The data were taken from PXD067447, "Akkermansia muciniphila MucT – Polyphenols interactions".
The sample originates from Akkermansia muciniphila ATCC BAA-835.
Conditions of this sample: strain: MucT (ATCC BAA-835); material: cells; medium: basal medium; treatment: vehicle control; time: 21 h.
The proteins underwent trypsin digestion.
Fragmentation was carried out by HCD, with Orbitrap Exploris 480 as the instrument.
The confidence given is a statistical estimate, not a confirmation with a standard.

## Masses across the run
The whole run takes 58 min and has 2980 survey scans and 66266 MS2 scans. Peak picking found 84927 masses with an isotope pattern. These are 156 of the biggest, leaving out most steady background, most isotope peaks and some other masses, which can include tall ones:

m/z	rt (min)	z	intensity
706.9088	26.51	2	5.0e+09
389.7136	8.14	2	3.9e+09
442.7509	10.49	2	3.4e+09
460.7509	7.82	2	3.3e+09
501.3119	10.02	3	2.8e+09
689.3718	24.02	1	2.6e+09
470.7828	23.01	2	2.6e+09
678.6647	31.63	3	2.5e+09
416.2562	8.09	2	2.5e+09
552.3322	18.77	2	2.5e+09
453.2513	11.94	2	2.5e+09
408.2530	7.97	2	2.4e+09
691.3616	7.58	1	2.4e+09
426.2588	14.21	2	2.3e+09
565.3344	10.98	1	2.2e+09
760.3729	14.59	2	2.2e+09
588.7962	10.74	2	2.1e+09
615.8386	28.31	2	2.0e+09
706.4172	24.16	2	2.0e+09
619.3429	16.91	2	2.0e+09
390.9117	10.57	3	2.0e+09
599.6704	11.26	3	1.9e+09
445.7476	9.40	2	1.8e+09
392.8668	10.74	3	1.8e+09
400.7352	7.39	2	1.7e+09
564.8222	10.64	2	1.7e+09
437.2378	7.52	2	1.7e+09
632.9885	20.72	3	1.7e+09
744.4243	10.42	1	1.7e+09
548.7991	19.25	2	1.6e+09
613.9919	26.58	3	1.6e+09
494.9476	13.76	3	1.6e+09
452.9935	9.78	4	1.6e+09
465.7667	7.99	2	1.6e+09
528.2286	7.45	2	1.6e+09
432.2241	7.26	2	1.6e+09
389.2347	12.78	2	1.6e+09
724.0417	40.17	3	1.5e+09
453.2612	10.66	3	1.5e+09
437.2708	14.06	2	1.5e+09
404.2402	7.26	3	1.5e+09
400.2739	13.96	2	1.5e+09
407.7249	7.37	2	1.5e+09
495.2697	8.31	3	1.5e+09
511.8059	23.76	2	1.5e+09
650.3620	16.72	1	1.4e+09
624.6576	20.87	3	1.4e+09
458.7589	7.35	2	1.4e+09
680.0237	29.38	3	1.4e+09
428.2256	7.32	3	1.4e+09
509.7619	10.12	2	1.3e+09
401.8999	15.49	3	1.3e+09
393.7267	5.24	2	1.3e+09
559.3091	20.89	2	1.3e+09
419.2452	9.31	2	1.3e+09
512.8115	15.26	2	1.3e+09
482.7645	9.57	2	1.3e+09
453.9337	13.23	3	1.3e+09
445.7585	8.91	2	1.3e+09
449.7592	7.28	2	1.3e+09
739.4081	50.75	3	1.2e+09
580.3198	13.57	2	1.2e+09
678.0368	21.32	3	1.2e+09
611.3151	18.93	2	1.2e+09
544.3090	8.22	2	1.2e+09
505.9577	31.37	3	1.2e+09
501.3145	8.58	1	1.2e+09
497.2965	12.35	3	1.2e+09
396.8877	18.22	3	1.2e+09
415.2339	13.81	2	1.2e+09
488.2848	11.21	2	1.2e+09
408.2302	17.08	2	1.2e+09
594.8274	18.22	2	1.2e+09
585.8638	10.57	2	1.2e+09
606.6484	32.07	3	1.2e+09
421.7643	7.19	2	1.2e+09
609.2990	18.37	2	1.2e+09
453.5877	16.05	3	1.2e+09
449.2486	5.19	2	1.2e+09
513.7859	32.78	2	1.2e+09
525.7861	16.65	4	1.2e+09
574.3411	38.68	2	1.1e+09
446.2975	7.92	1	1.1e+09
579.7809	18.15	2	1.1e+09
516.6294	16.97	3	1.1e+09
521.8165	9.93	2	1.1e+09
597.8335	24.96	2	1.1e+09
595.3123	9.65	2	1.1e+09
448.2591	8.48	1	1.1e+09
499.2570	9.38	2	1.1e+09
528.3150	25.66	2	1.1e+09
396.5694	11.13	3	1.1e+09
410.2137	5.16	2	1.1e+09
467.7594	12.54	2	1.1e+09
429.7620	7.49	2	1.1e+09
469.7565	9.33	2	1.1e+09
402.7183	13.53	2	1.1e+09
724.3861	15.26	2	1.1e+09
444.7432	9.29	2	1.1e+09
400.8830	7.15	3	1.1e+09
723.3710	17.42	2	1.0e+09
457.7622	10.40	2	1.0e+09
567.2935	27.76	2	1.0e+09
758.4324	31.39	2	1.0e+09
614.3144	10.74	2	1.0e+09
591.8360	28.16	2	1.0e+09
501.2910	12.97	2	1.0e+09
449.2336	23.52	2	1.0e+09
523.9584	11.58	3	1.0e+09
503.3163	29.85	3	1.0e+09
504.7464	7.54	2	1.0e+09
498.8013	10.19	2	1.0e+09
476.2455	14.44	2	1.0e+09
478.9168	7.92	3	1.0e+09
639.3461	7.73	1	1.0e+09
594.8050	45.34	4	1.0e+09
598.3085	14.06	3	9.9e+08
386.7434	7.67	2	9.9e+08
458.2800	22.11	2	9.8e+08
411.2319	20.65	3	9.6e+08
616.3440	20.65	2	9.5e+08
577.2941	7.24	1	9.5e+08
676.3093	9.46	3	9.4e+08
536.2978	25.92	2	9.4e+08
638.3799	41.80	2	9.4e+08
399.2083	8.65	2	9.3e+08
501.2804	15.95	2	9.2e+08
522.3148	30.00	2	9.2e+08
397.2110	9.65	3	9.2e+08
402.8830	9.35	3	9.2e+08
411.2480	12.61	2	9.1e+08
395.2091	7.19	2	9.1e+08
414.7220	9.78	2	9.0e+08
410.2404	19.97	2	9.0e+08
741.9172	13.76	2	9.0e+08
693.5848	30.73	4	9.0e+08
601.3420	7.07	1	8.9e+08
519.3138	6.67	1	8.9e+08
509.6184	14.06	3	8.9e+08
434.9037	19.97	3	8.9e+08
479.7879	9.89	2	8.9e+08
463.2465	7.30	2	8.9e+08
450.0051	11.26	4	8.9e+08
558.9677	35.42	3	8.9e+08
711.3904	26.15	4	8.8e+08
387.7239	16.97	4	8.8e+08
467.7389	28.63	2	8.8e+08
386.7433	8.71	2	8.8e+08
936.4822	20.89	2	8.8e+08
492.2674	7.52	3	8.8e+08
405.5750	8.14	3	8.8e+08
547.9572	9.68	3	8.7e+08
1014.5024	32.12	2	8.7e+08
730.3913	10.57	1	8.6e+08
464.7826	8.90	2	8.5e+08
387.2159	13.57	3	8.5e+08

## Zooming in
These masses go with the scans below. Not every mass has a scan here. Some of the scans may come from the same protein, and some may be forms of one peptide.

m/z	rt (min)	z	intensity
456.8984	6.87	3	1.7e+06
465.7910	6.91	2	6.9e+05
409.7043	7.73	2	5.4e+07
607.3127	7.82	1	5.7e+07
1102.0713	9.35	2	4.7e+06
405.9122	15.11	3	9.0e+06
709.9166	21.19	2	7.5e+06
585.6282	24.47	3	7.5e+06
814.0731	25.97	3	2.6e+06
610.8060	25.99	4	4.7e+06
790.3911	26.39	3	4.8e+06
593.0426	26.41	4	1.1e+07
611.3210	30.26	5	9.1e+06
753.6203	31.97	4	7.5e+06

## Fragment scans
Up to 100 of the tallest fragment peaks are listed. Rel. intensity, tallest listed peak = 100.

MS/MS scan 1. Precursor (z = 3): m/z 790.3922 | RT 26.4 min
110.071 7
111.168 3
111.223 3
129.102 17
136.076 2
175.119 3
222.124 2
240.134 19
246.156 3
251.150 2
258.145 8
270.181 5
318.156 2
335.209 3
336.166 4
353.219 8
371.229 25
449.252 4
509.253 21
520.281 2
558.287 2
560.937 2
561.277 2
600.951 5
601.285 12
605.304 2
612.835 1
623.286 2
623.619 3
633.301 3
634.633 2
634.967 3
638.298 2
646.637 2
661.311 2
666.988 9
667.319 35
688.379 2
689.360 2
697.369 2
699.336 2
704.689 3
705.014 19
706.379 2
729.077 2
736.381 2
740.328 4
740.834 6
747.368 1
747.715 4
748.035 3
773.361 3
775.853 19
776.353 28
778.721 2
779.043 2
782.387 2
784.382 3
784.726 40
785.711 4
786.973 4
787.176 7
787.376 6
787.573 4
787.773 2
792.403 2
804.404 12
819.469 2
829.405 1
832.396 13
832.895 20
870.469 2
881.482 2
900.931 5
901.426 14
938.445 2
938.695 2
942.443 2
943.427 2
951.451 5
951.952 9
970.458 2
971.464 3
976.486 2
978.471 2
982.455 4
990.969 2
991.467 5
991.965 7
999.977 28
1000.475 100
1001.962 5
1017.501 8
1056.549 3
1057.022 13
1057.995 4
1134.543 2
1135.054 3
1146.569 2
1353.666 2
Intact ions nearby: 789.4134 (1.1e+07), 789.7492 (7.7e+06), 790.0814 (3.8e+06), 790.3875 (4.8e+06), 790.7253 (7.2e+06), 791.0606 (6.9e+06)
What each peak is:
ion	m/z
imm. H	110.071
y_1	175.119
b_2-H2O	240.134
internal HI	251.150
b_2	258.145
internal PTH-H2O	318.156
internal PTH	336.166
b_3-H2O	353.219
b_3	371.229
internal LPTH	449.252
y_9++	509.253
y_11-H2O++	623.286
y_5	633.301
y_18+++	666.988
b_6-H2O	688.379
b_6-NH3	689.360
b_6	706.379
y_13++	740.328
y_13++ isotope	740.834
y_14++	775.853
y_14++ isotope	776.353
prec-H2O+++	784.382
prec-NH3+++	784.726
b_7	819.469
y_7-NH3	829.405
y_15++	832.396
y_15++ isotope	832.895
y_16++	900.931
y_17-H2O++	942.443
y_17++	951.451
y_17++ isotope	951.952
b_9-NH3	976.486
y_18-H2O++	990.969
y_18-NH3++	991.467
y_18-NH3++ isotope	991.965
y_18++	999.977
y_9-NH3	1000.475
y_9	1017.501
Ranked matches:
1. EKLPTHIACIMDGNGRWANSR	99%
Source protein: Isoprenyl transferase (Amuc_1193, B2URD3)

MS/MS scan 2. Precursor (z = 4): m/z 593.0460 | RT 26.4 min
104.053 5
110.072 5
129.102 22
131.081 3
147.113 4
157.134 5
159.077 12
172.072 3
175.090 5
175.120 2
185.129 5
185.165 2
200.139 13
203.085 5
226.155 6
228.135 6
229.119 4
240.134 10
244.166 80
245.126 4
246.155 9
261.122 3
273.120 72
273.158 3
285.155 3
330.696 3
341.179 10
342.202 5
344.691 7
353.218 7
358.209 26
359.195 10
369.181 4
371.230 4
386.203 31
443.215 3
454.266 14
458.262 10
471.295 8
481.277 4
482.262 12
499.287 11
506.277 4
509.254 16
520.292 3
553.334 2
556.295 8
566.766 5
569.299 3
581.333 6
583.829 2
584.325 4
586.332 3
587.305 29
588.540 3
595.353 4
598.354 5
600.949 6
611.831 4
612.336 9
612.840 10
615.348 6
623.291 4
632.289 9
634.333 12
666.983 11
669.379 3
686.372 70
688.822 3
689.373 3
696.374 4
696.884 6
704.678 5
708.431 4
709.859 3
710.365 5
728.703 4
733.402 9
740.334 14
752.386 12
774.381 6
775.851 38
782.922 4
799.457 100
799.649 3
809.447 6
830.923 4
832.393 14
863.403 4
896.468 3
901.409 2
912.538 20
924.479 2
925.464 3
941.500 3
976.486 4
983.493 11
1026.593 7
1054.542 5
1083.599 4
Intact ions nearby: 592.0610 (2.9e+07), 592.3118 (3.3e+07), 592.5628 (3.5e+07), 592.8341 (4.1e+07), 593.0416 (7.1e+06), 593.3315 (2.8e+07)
The same neutral mass as scan 1, in a different charge state and at about the same time. Recurring here: that scan's b_3, y_1, y_9++, y_13++, y_14++, y_15++ and y_18+++.
What each peak is:
ion	m/z
imm. M	104.053
imm. H	110.072
y_1	175.120
b_2-H2O	240.134
y_2-NH3	245.126
b_6-H2O++	344.691
b_3-H2O	353.218
b_3	371.230
y_6-H2O++	386.203
y_9++	509.254
y_10++	566.766
prec-H2O++++	588.540
y_16+++	600.949
y_11-H2O++	623.291
y_11++	632.289
y_18+++	666.983
y_12++	688.822
b_6-NH3	689.373
y_19+++	704.678
y_13++	740.334
y_14++	775.851
y_15++	832.393
b_9-NH3	976.486
Ranked matches:
1. EKLPTHIACIMDGNGRWANSR	98%
Source protein: Isoprenyl transferase (Amuc_1193, B2URD3)
Probably co-isolated: TGNILVEVDPK/2 at m/z 592.83, with y_1 147.113, b_2 159.077, y_2 244.166, b_3 273.120, y_3 359.195, y_4 458.262, b_5 499.287, y_5 587.305, b_6 598.354, y_6 686.372, y_7 799.457, y_8 912.538, y_10 1083.599

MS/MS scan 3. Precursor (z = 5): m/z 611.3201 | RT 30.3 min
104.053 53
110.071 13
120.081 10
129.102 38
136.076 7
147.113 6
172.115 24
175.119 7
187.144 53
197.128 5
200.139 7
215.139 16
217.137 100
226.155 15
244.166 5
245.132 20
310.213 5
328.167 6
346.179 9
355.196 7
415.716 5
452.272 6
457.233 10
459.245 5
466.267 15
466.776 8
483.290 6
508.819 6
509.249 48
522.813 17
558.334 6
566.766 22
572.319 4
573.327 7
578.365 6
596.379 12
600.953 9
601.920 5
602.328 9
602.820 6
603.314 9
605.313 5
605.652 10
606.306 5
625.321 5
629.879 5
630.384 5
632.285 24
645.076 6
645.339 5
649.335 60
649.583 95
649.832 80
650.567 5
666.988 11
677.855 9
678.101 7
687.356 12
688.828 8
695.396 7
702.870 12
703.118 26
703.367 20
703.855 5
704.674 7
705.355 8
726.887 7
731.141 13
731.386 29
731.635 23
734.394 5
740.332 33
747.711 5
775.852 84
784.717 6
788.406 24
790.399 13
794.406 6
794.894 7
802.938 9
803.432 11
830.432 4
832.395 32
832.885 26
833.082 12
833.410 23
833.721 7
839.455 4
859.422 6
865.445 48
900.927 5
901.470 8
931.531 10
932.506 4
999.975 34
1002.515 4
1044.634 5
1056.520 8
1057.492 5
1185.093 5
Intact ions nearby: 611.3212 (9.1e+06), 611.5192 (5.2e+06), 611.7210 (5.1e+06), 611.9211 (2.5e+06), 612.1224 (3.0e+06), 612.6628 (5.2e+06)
Compared with scan 2, this peptide measures about 683.41 Da heavier. Recurring here: scan 2's y_11++, y_12++, y_13++, y_14++, y_15++, y_16+++, y_18+++ and y_19+++.
What each peak is:
ion	m/z
imm. M	104.053
imm. H	110.071
y_1	175.119
a_2	217.137
b_2	245.132
b_3-H2O	328.167
b_3	346.179
internal PKE	355.196
internal PKEK	483.290
y_9++	509.249
y_10++	566.766
internal PKEKL	596.379
y_16+++	600.953
y_11++	632.285
y_18+++	666.988
y_12++	688.828
b_12++	695.396
y_19+++	704.674
y_13++	740.332
y_14++	775.852
y_21+++	790.399
y_15++	832.395
y_22+++	833.082
y_22+++ isotope	833.410
y_23+++	865.445
y_16++	900.927
y_18++	999.975
y_19++	1056.520
y_21++	1185.093
Ranked matches:
1. MLTIPKEKLPTHIACIMDGNGRWANSR	99%
Source protein: Isoprenyl transferase (Amuc_1193, B2URD3)

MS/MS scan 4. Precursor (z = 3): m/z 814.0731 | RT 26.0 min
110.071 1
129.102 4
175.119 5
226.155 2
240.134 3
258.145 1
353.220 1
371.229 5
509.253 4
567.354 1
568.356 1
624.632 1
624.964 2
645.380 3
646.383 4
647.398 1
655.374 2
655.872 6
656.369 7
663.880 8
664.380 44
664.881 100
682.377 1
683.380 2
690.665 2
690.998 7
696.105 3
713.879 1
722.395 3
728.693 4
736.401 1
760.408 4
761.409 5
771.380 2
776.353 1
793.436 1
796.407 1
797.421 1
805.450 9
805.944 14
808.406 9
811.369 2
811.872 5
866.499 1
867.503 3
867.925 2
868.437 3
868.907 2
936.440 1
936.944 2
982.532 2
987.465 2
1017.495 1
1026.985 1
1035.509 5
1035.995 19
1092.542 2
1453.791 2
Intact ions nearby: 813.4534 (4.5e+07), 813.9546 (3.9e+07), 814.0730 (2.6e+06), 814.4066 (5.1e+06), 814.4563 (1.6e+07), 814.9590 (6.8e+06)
What each peak is:
ion	m/z
imm. H	110.071
y_1	175.119
b_2-H2O	240.134
b_2	258.145
b_3-H2O	353.220
b_3	371.229
y_9++	509.253
y_18+++	690.665
prec-NH3+++	808.406
y_14++	811.369
y_14++ isotope	811.872
y_16++	936.440
y_16++ isotope	936.944
y_9	1017.495
y_18-NH3++	1026.985
Ranked matches:
1. EKLPTHIAC[Propionamide]IMDGNGRWANSR	35%
Source protein: Isoprenyl transferase (Amuc_1193, B2URD3), if the peptide is right

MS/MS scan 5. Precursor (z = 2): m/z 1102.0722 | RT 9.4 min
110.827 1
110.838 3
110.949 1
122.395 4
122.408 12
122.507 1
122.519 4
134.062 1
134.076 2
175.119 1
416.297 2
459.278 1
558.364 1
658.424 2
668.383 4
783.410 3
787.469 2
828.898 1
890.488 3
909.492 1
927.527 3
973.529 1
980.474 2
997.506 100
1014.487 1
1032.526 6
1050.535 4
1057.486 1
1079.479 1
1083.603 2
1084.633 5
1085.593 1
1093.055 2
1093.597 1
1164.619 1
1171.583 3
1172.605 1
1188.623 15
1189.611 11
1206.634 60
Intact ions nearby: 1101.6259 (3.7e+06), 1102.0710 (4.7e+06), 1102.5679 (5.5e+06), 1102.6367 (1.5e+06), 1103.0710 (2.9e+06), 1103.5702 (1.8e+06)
What each peak is: nothing assigned
Ranked matches: no confident match

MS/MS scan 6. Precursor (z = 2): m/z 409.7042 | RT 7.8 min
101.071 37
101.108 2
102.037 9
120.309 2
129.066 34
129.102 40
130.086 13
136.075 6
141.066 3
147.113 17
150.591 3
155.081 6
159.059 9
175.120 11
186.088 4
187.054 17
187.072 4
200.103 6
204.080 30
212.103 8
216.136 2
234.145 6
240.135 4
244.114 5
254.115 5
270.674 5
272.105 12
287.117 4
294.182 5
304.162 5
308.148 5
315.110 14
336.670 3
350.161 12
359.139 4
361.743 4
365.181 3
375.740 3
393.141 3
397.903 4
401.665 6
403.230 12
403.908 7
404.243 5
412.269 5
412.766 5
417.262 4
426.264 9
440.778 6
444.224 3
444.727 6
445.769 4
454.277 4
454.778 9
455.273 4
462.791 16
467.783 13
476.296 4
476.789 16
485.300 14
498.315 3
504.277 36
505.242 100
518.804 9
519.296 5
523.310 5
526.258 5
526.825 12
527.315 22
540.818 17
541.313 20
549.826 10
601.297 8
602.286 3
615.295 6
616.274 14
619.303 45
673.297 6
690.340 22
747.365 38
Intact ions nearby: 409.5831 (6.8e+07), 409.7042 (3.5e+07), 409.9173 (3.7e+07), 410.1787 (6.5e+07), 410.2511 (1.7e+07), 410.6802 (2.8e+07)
What each peak is:
ion	m/z
a_2	101.071
b_2	129.066
y_1	175.120
b_3	200.103
y_2	304.162
y_6-H2O++	336.670
y_7-H2O++	365.181
y_3	403.230
y_4	504.277
y_5-H2O	601.297
y_5	619.303
y_6	690.340
y_7	747.365
Ranked matches:
1. AGADTVER	99%
Source protein: Isoprenyl transferase (Amuc_1193, B2URD3)

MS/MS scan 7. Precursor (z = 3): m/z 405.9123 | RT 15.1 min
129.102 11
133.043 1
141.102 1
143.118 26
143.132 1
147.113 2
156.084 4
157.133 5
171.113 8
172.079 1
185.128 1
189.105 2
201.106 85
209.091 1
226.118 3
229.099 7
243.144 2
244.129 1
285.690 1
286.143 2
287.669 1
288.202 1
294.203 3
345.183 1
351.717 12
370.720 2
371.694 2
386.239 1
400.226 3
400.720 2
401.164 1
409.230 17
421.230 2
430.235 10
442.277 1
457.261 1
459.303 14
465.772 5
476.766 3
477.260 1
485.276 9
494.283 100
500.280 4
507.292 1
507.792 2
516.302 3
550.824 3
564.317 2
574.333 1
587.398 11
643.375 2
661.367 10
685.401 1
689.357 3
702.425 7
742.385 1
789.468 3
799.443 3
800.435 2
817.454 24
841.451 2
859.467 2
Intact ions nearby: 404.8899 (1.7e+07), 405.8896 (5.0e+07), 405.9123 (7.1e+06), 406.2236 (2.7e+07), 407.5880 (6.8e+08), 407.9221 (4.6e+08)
What each peak is:
ion	m/z
a_2	157.133
b_2	185.128
y_2	288.202
y_3-NH3	400.226
y_8-H2O++	507.292
y_8-NH3++	507.792
y_8++	516.302
y_4	564.317
y_5	661.367
y_6	789.468
Ranked matches:
1. ALNKKPFELR	90%
Source protein: Leucyl/phenylalanyl-tRNA--protein transferase (aat, B2UNS0)

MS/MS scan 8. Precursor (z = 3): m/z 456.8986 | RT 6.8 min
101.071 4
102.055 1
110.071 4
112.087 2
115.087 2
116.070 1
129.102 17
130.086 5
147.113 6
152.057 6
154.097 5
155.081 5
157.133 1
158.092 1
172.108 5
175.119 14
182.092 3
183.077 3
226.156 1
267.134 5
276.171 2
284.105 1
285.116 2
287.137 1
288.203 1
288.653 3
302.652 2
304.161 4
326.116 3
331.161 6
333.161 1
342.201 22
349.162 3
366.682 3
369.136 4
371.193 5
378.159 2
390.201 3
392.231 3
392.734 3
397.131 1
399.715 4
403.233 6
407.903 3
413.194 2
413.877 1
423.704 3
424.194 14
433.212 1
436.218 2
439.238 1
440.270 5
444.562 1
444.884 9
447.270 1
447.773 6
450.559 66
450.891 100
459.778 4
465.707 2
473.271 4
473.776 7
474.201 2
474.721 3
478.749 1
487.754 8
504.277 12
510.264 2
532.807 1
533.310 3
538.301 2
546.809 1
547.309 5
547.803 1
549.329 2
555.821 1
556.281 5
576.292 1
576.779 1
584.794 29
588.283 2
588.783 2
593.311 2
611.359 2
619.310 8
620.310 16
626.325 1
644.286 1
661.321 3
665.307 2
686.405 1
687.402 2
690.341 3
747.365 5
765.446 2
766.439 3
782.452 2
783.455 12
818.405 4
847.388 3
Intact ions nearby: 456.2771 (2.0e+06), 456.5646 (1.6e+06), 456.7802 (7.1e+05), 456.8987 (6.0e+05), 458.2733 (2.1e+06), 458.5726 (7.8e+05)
What each peak is:
ion	m/z
a_1	101.071
imm. E	102.055
imm. H	110.071
imm. R-NH3	112.087
y_1-NH3	158.092
a_2	172.108
y_1	175.119
b_2-H2O	182.092
b_2-NH3	183.077
b_5-NH3++	267.134
y_2-NH3	287.137
b_6-NH3++	302.652
y_2	304.161
b_7-NH3++	331.161
b_8-NH3++	366.682
y_10+++	371.193
y_11+++	390.201
y_3	403.233
y_12+++	413.877
b_9-H2O++	423.704
b_9-NH3++	424.194
prec-H2O+++	450.559
prec-NH3+++	450.891
b_10-NH3++	474.721
y_9-H2O++	478.749
y_9++	487.754
y_4	504.277
y_10++	556.281
y_11++	584.794
b_12-H2O++	588.283
b_12-H2O++ isotope	588.783
y_5	619.310
y_12++	620.310
b_7-NH3	661.321
y_6	690.341
y_7	747.365
y_8	818.405
b_9-NH3	847.388
Ranked matches:
1. QAGHRAGADTVER picked at isotope +1	99%
Source protein: Isoprenyl transferase (Amuc_1193, B2URD3)

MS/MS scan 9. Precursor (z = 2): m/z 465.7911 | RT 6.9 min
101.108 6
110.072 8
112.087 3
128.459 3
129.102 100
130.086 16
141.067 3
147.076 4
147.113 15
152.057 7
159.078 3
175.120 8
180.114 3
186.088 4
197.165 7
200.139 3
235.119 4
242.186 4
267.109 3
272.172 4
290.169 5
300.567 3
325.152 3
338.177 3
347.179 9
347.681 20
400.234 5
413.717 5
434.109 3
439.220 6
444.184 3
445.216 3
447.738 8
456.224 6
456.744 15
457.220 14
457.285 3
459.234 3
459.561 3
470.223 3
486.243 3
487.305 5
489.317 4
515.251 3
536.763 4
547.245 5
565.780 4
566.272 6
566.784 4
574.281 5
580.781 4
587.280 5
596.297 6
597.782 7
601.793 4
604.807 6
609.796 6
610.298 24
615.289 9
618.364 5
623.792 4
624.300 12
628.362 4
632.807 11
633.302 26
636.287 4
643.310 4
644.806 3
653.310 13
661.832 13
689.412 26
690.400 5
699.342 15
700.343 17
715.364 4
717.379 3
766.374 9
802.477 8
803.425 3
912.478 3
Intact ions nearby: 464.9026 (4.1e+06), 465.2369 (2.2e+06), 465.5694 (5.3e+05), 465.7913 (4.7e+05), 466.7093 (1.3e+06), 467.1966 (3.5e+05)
What each peak is:
ion	m/z
a_1	101.108
imm. R-NH3	112.087
y_1	175.120
b_2	242.186
prec-NH3++	457.285
y_4	489.317
y_5	618.364
y_7	802.477
Ranked matches:
1. KIAEKVSR	75%
Source protein: Isoprenyl transferase (Amuc_1193, B2URD3), if the peptide is right

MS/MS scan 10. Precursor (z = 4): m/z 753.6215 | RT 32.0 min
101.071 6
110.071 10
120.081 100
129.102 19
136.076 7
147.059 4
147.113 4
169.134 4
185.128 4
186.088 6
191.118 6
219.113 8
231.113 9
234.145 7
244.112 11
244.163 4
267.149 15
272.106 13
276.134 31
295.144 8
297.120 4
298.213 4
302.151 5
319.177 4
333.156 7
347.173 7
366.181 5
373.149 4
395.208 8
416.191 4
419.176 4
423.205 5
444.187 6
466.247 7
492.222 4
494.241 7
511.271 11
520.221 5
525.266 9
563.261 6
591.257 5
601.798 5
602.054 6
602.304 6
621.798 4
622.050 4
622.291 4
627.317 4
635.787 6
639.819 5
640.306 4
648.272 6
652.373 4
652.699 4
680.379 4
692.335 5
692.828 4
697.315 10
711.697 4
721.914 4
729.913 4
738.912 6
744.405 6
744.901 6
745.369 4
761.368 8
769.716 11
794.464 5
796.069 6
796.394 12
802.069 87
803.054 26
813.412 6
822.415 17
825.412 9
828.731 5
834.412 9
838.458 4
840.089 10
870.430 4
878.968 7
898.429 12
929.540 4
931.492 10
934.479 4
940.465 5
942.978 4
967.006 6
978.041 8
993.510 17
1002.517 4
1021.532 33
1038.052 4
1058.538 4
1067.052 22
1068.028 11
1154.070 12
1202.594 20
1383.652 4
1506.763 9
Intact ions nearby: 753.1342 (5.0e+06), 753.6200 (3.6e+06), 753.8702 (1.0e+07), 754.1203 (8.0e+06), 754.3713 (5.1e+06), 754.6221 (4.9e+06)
What each peak is: nothing assigned
Ranked matches: no peptide assigned

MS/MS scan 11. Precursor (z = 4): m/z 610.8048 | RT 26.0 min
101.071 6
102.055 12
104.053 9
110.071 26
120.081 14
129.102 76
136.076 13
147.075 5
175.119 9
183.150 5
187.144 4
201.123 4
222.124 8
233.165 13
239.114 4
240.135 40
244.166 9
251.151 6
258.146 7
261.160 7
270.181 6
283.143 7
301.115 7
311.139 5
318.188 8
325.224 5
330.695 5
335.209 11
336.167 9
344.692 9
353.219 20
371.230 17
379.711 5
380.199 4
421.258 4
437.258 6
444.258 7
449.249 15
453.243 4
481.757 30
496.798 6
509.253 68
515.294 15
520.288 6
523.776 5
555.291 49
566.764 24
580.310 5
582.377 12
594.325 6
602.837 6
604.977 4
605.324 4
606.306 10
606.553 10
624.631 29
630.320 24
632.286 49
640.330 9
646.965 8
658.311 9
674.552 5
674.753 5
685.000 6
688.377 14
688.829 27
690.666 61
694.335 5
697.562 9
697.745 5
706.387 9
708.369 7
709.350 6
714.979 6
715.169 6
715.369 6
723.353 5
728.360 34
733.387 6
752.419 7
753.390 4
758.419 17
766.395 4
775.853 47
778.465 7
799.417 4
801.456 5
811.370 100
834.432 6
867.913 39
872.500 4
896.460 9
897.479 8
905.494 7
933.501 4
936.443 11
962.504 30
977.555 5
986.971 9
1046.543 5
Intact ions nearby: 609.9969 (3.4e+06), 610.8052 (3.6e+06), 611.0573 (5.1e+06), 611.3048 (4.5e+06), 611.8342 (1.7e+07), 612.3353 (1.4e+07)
Against scan 2, the neutral mass is about 71.04 Da heavier. Shared peaks include that scan's b_3, y_1, y_9++, y_10++, y_11++ and y_12++. Shifted by that mass, divided by the ion's charge: scan 2's y_13++ to 775.853, y_14++ to 811.370, y_15++ to 867.913, y_16+++ to 624.631, y_18+++ to 690.666.
What each peak is:
ion	m/z
a_1	102.055
imm. M	104.053
imm. H	110.071
y_1	175.119
internal TH	239.114
b_2-H2O	240.135
internal HI	251.151
b_2	258.146
internal PTH	336.167
b_6-H2O++	344.692
b_3-H2O	353.219
b_3	371.230
internal LPTH	449.249
y_9++	509.253
internal PTHIA	520.288
b_9-H2O++	523.776
y_10++	566.764
prec-H2O++++	606.306
prec-NH3++++	606.553
y_16+++	624.631
y_11++	632.286
y_17+++	658.311
b_6-H2O	688.377
y_12++	688.829
y_18+++	690.666
internal PTHIAC[Propionamide]	694.335
b_6	706.387
y_19+++	728.360
y_13++	775.853
b_7-H2O	801.456
y_14++	811.370
y_15++	867.913
b_8-H2O	872.500
y_16++	936.443
y_17++	986.971
b_9-H2O	1046.543
Ranked matches:
1. EKLPTHIAC[Propionamide]IMDGNGRWANSR	90%
Source protein: Isoprenyl transferase (Amuc_1193, B2URD3)

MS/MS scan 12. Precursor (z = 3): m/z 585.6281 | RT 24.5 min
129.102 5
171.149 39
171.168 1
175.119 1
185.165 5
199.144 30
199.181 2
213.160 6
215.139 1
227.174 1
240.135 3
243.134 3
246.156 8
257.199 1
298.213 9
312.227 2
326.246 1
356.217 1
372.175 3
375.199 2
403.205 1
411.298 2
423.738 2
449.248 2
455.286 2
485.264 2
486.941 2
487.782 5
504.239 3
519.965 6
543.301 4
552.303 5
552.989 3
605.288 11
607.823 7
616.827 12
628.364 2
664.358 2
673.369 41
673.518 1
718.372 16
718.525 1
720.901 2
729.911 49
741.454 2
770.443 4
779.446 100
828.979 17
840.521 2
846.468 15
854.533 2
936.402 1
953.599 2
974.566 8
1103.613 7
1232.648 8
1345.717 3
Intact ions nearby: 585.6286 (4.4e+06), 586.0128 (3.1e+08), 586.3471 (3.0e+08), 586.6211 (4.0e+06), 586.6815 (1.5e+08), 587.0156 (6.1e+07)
What each peak is:
ion	m/z
y_1	175.119
b_2-H2O	240.135
y_4	403.205
b_5-NH3	552.303
y_9	936.402
Ranked matches:
1. EKLPTHIACIMDGNGR	60%
Source protein: Isoprenyl transferase (Amuc_1193, B2URD3), if the peptide is right
Probably co-isolated: VVVLLEEKKLTEEAR/3 at m/z 586.01, with b_2 199.144, y_2 246.156, b_3 298.213, y_3 375.199, b_4 411.298, y_4 504.239, y_5 605.288, y_6 718.372, y_7 846.468, y_8 974.566, y_10 1232.648

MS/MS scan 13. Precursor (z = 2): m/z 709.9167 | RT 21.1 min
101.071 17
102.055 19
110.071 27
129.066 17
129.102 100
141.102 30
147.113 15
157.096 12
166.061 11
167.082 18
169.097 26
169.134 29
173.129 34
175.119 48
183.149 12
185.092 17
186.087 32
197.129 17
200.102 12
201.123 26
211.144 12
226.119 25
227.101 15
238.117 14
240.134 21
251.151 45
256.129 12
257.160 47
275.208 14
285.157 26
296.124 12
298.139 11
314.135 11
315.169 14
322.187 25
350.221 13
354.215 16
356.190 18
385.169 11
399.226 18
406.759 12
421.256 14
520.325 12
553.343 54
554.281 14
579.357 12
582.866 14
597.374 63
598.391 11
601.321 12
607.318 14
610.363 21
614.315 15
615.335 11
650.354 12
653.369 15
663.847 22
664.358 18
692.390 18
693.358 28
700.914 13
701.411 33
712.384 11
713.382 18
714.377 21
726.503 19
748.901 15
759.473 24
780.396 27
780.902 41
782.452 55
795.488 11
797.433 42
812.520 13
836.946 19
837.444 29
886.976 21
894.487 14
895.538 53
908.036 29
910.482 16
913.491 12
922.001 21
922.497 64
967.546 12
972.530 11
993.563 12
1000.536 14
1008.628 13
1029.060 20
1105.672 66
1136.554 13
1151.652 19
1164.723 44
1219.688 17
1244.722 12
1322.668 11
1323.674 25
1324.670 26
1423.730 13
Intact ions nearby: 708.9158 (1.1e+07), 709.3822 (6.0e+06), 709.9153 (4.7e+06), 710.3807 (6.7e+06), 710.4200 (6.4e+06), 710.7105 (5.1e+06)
What each peak is:
ion	m/z
imm. H	110.071
y_1	175.119
b_2	251.151
b_3	322.187
y_6++	350.221
y_7++	406.759
b_6	607.318
y_12++	653.369
prec-H2O++	700.914
prec-NH3++	701.411
y_7-NH3	795.488
y_7	812.520
y_9-NH3	967.546
y_11-NH3	1151.652
b_12	1244.722
Ranked matches:
1. LHAIGDLSRIPAR	75%
2. LHAIGDLSRLPAR	15%
The I/L forms fit the peaks equally well.
Source protein: Isoprenyl transferase (Amuc_1193, B2URD3)
Probably co-isolated: SLNPLLANPPKGAK/2 at m/z 710.42, with y_1 147.113, b_2 201.123, b_3 315.169, y_6 597.374, y_8 782.452, y_9 895.538, y_11 1105.672

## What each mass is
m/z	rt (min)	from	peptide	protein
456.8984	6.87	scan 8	QAGHRAGADTVER picked at isotope +1	Isoprenyl transferase (B2URD3)
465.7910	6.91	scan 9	KIAEKVSR (uncertain)	Isoprenyl transferase (B2URD3), if the peptide is right
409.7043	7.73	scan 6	AGADTVER	Isoprenyl transferase (B2URD3)
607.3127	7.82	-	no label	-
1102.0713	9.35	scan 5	no label	-
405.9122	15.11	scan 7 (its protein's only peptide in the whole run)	ALNKKPFELR	aat (rests on one peptide)
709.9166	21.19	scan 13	LHAIGDLSRIPAR (I or L uncertain)	Isoprenyl transferase (B2URD3)
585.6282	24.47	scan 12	EKLPTHIACIMDGNGR (uncertain)	Isoprenyl transferase (B2URD3), if the peptide is right
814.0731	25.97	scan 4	EKLPTHIAC[Propionamide]IMDGNGRWANSR (only a guess)	Isoprenyl transferase (B2URD3), if the peptide is right
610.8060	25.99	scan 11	EKLPTHIAC[Propionamide]IMDGNGRWANSR	Isoprenyl transferase (B2URD3)
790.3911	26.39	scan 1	EKLPTHIACIMDGNGRWANSR	Isoprenyl transferase (B2URD3)
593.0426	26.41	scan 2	EKLPTHIACIMDGNGRWANSR	Isoprenyl transferase (B2URD3)
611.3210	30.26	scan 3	MLTIPKEKLPTHIACIMDGNGRWANSR	Isoprenyl transferase (B2URD3)
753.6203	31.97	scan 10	no label	-

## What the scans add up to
- Scans 1, 2, 3, 6, 8, 11 and 13: 5 peptides of Isoprenyl transferase (Amuc_1193, B2URD3). These scans cover residues 1-27, 32-44 and 99-111 of its 238 residues. Scans 4, 9 and 12 may belong here too.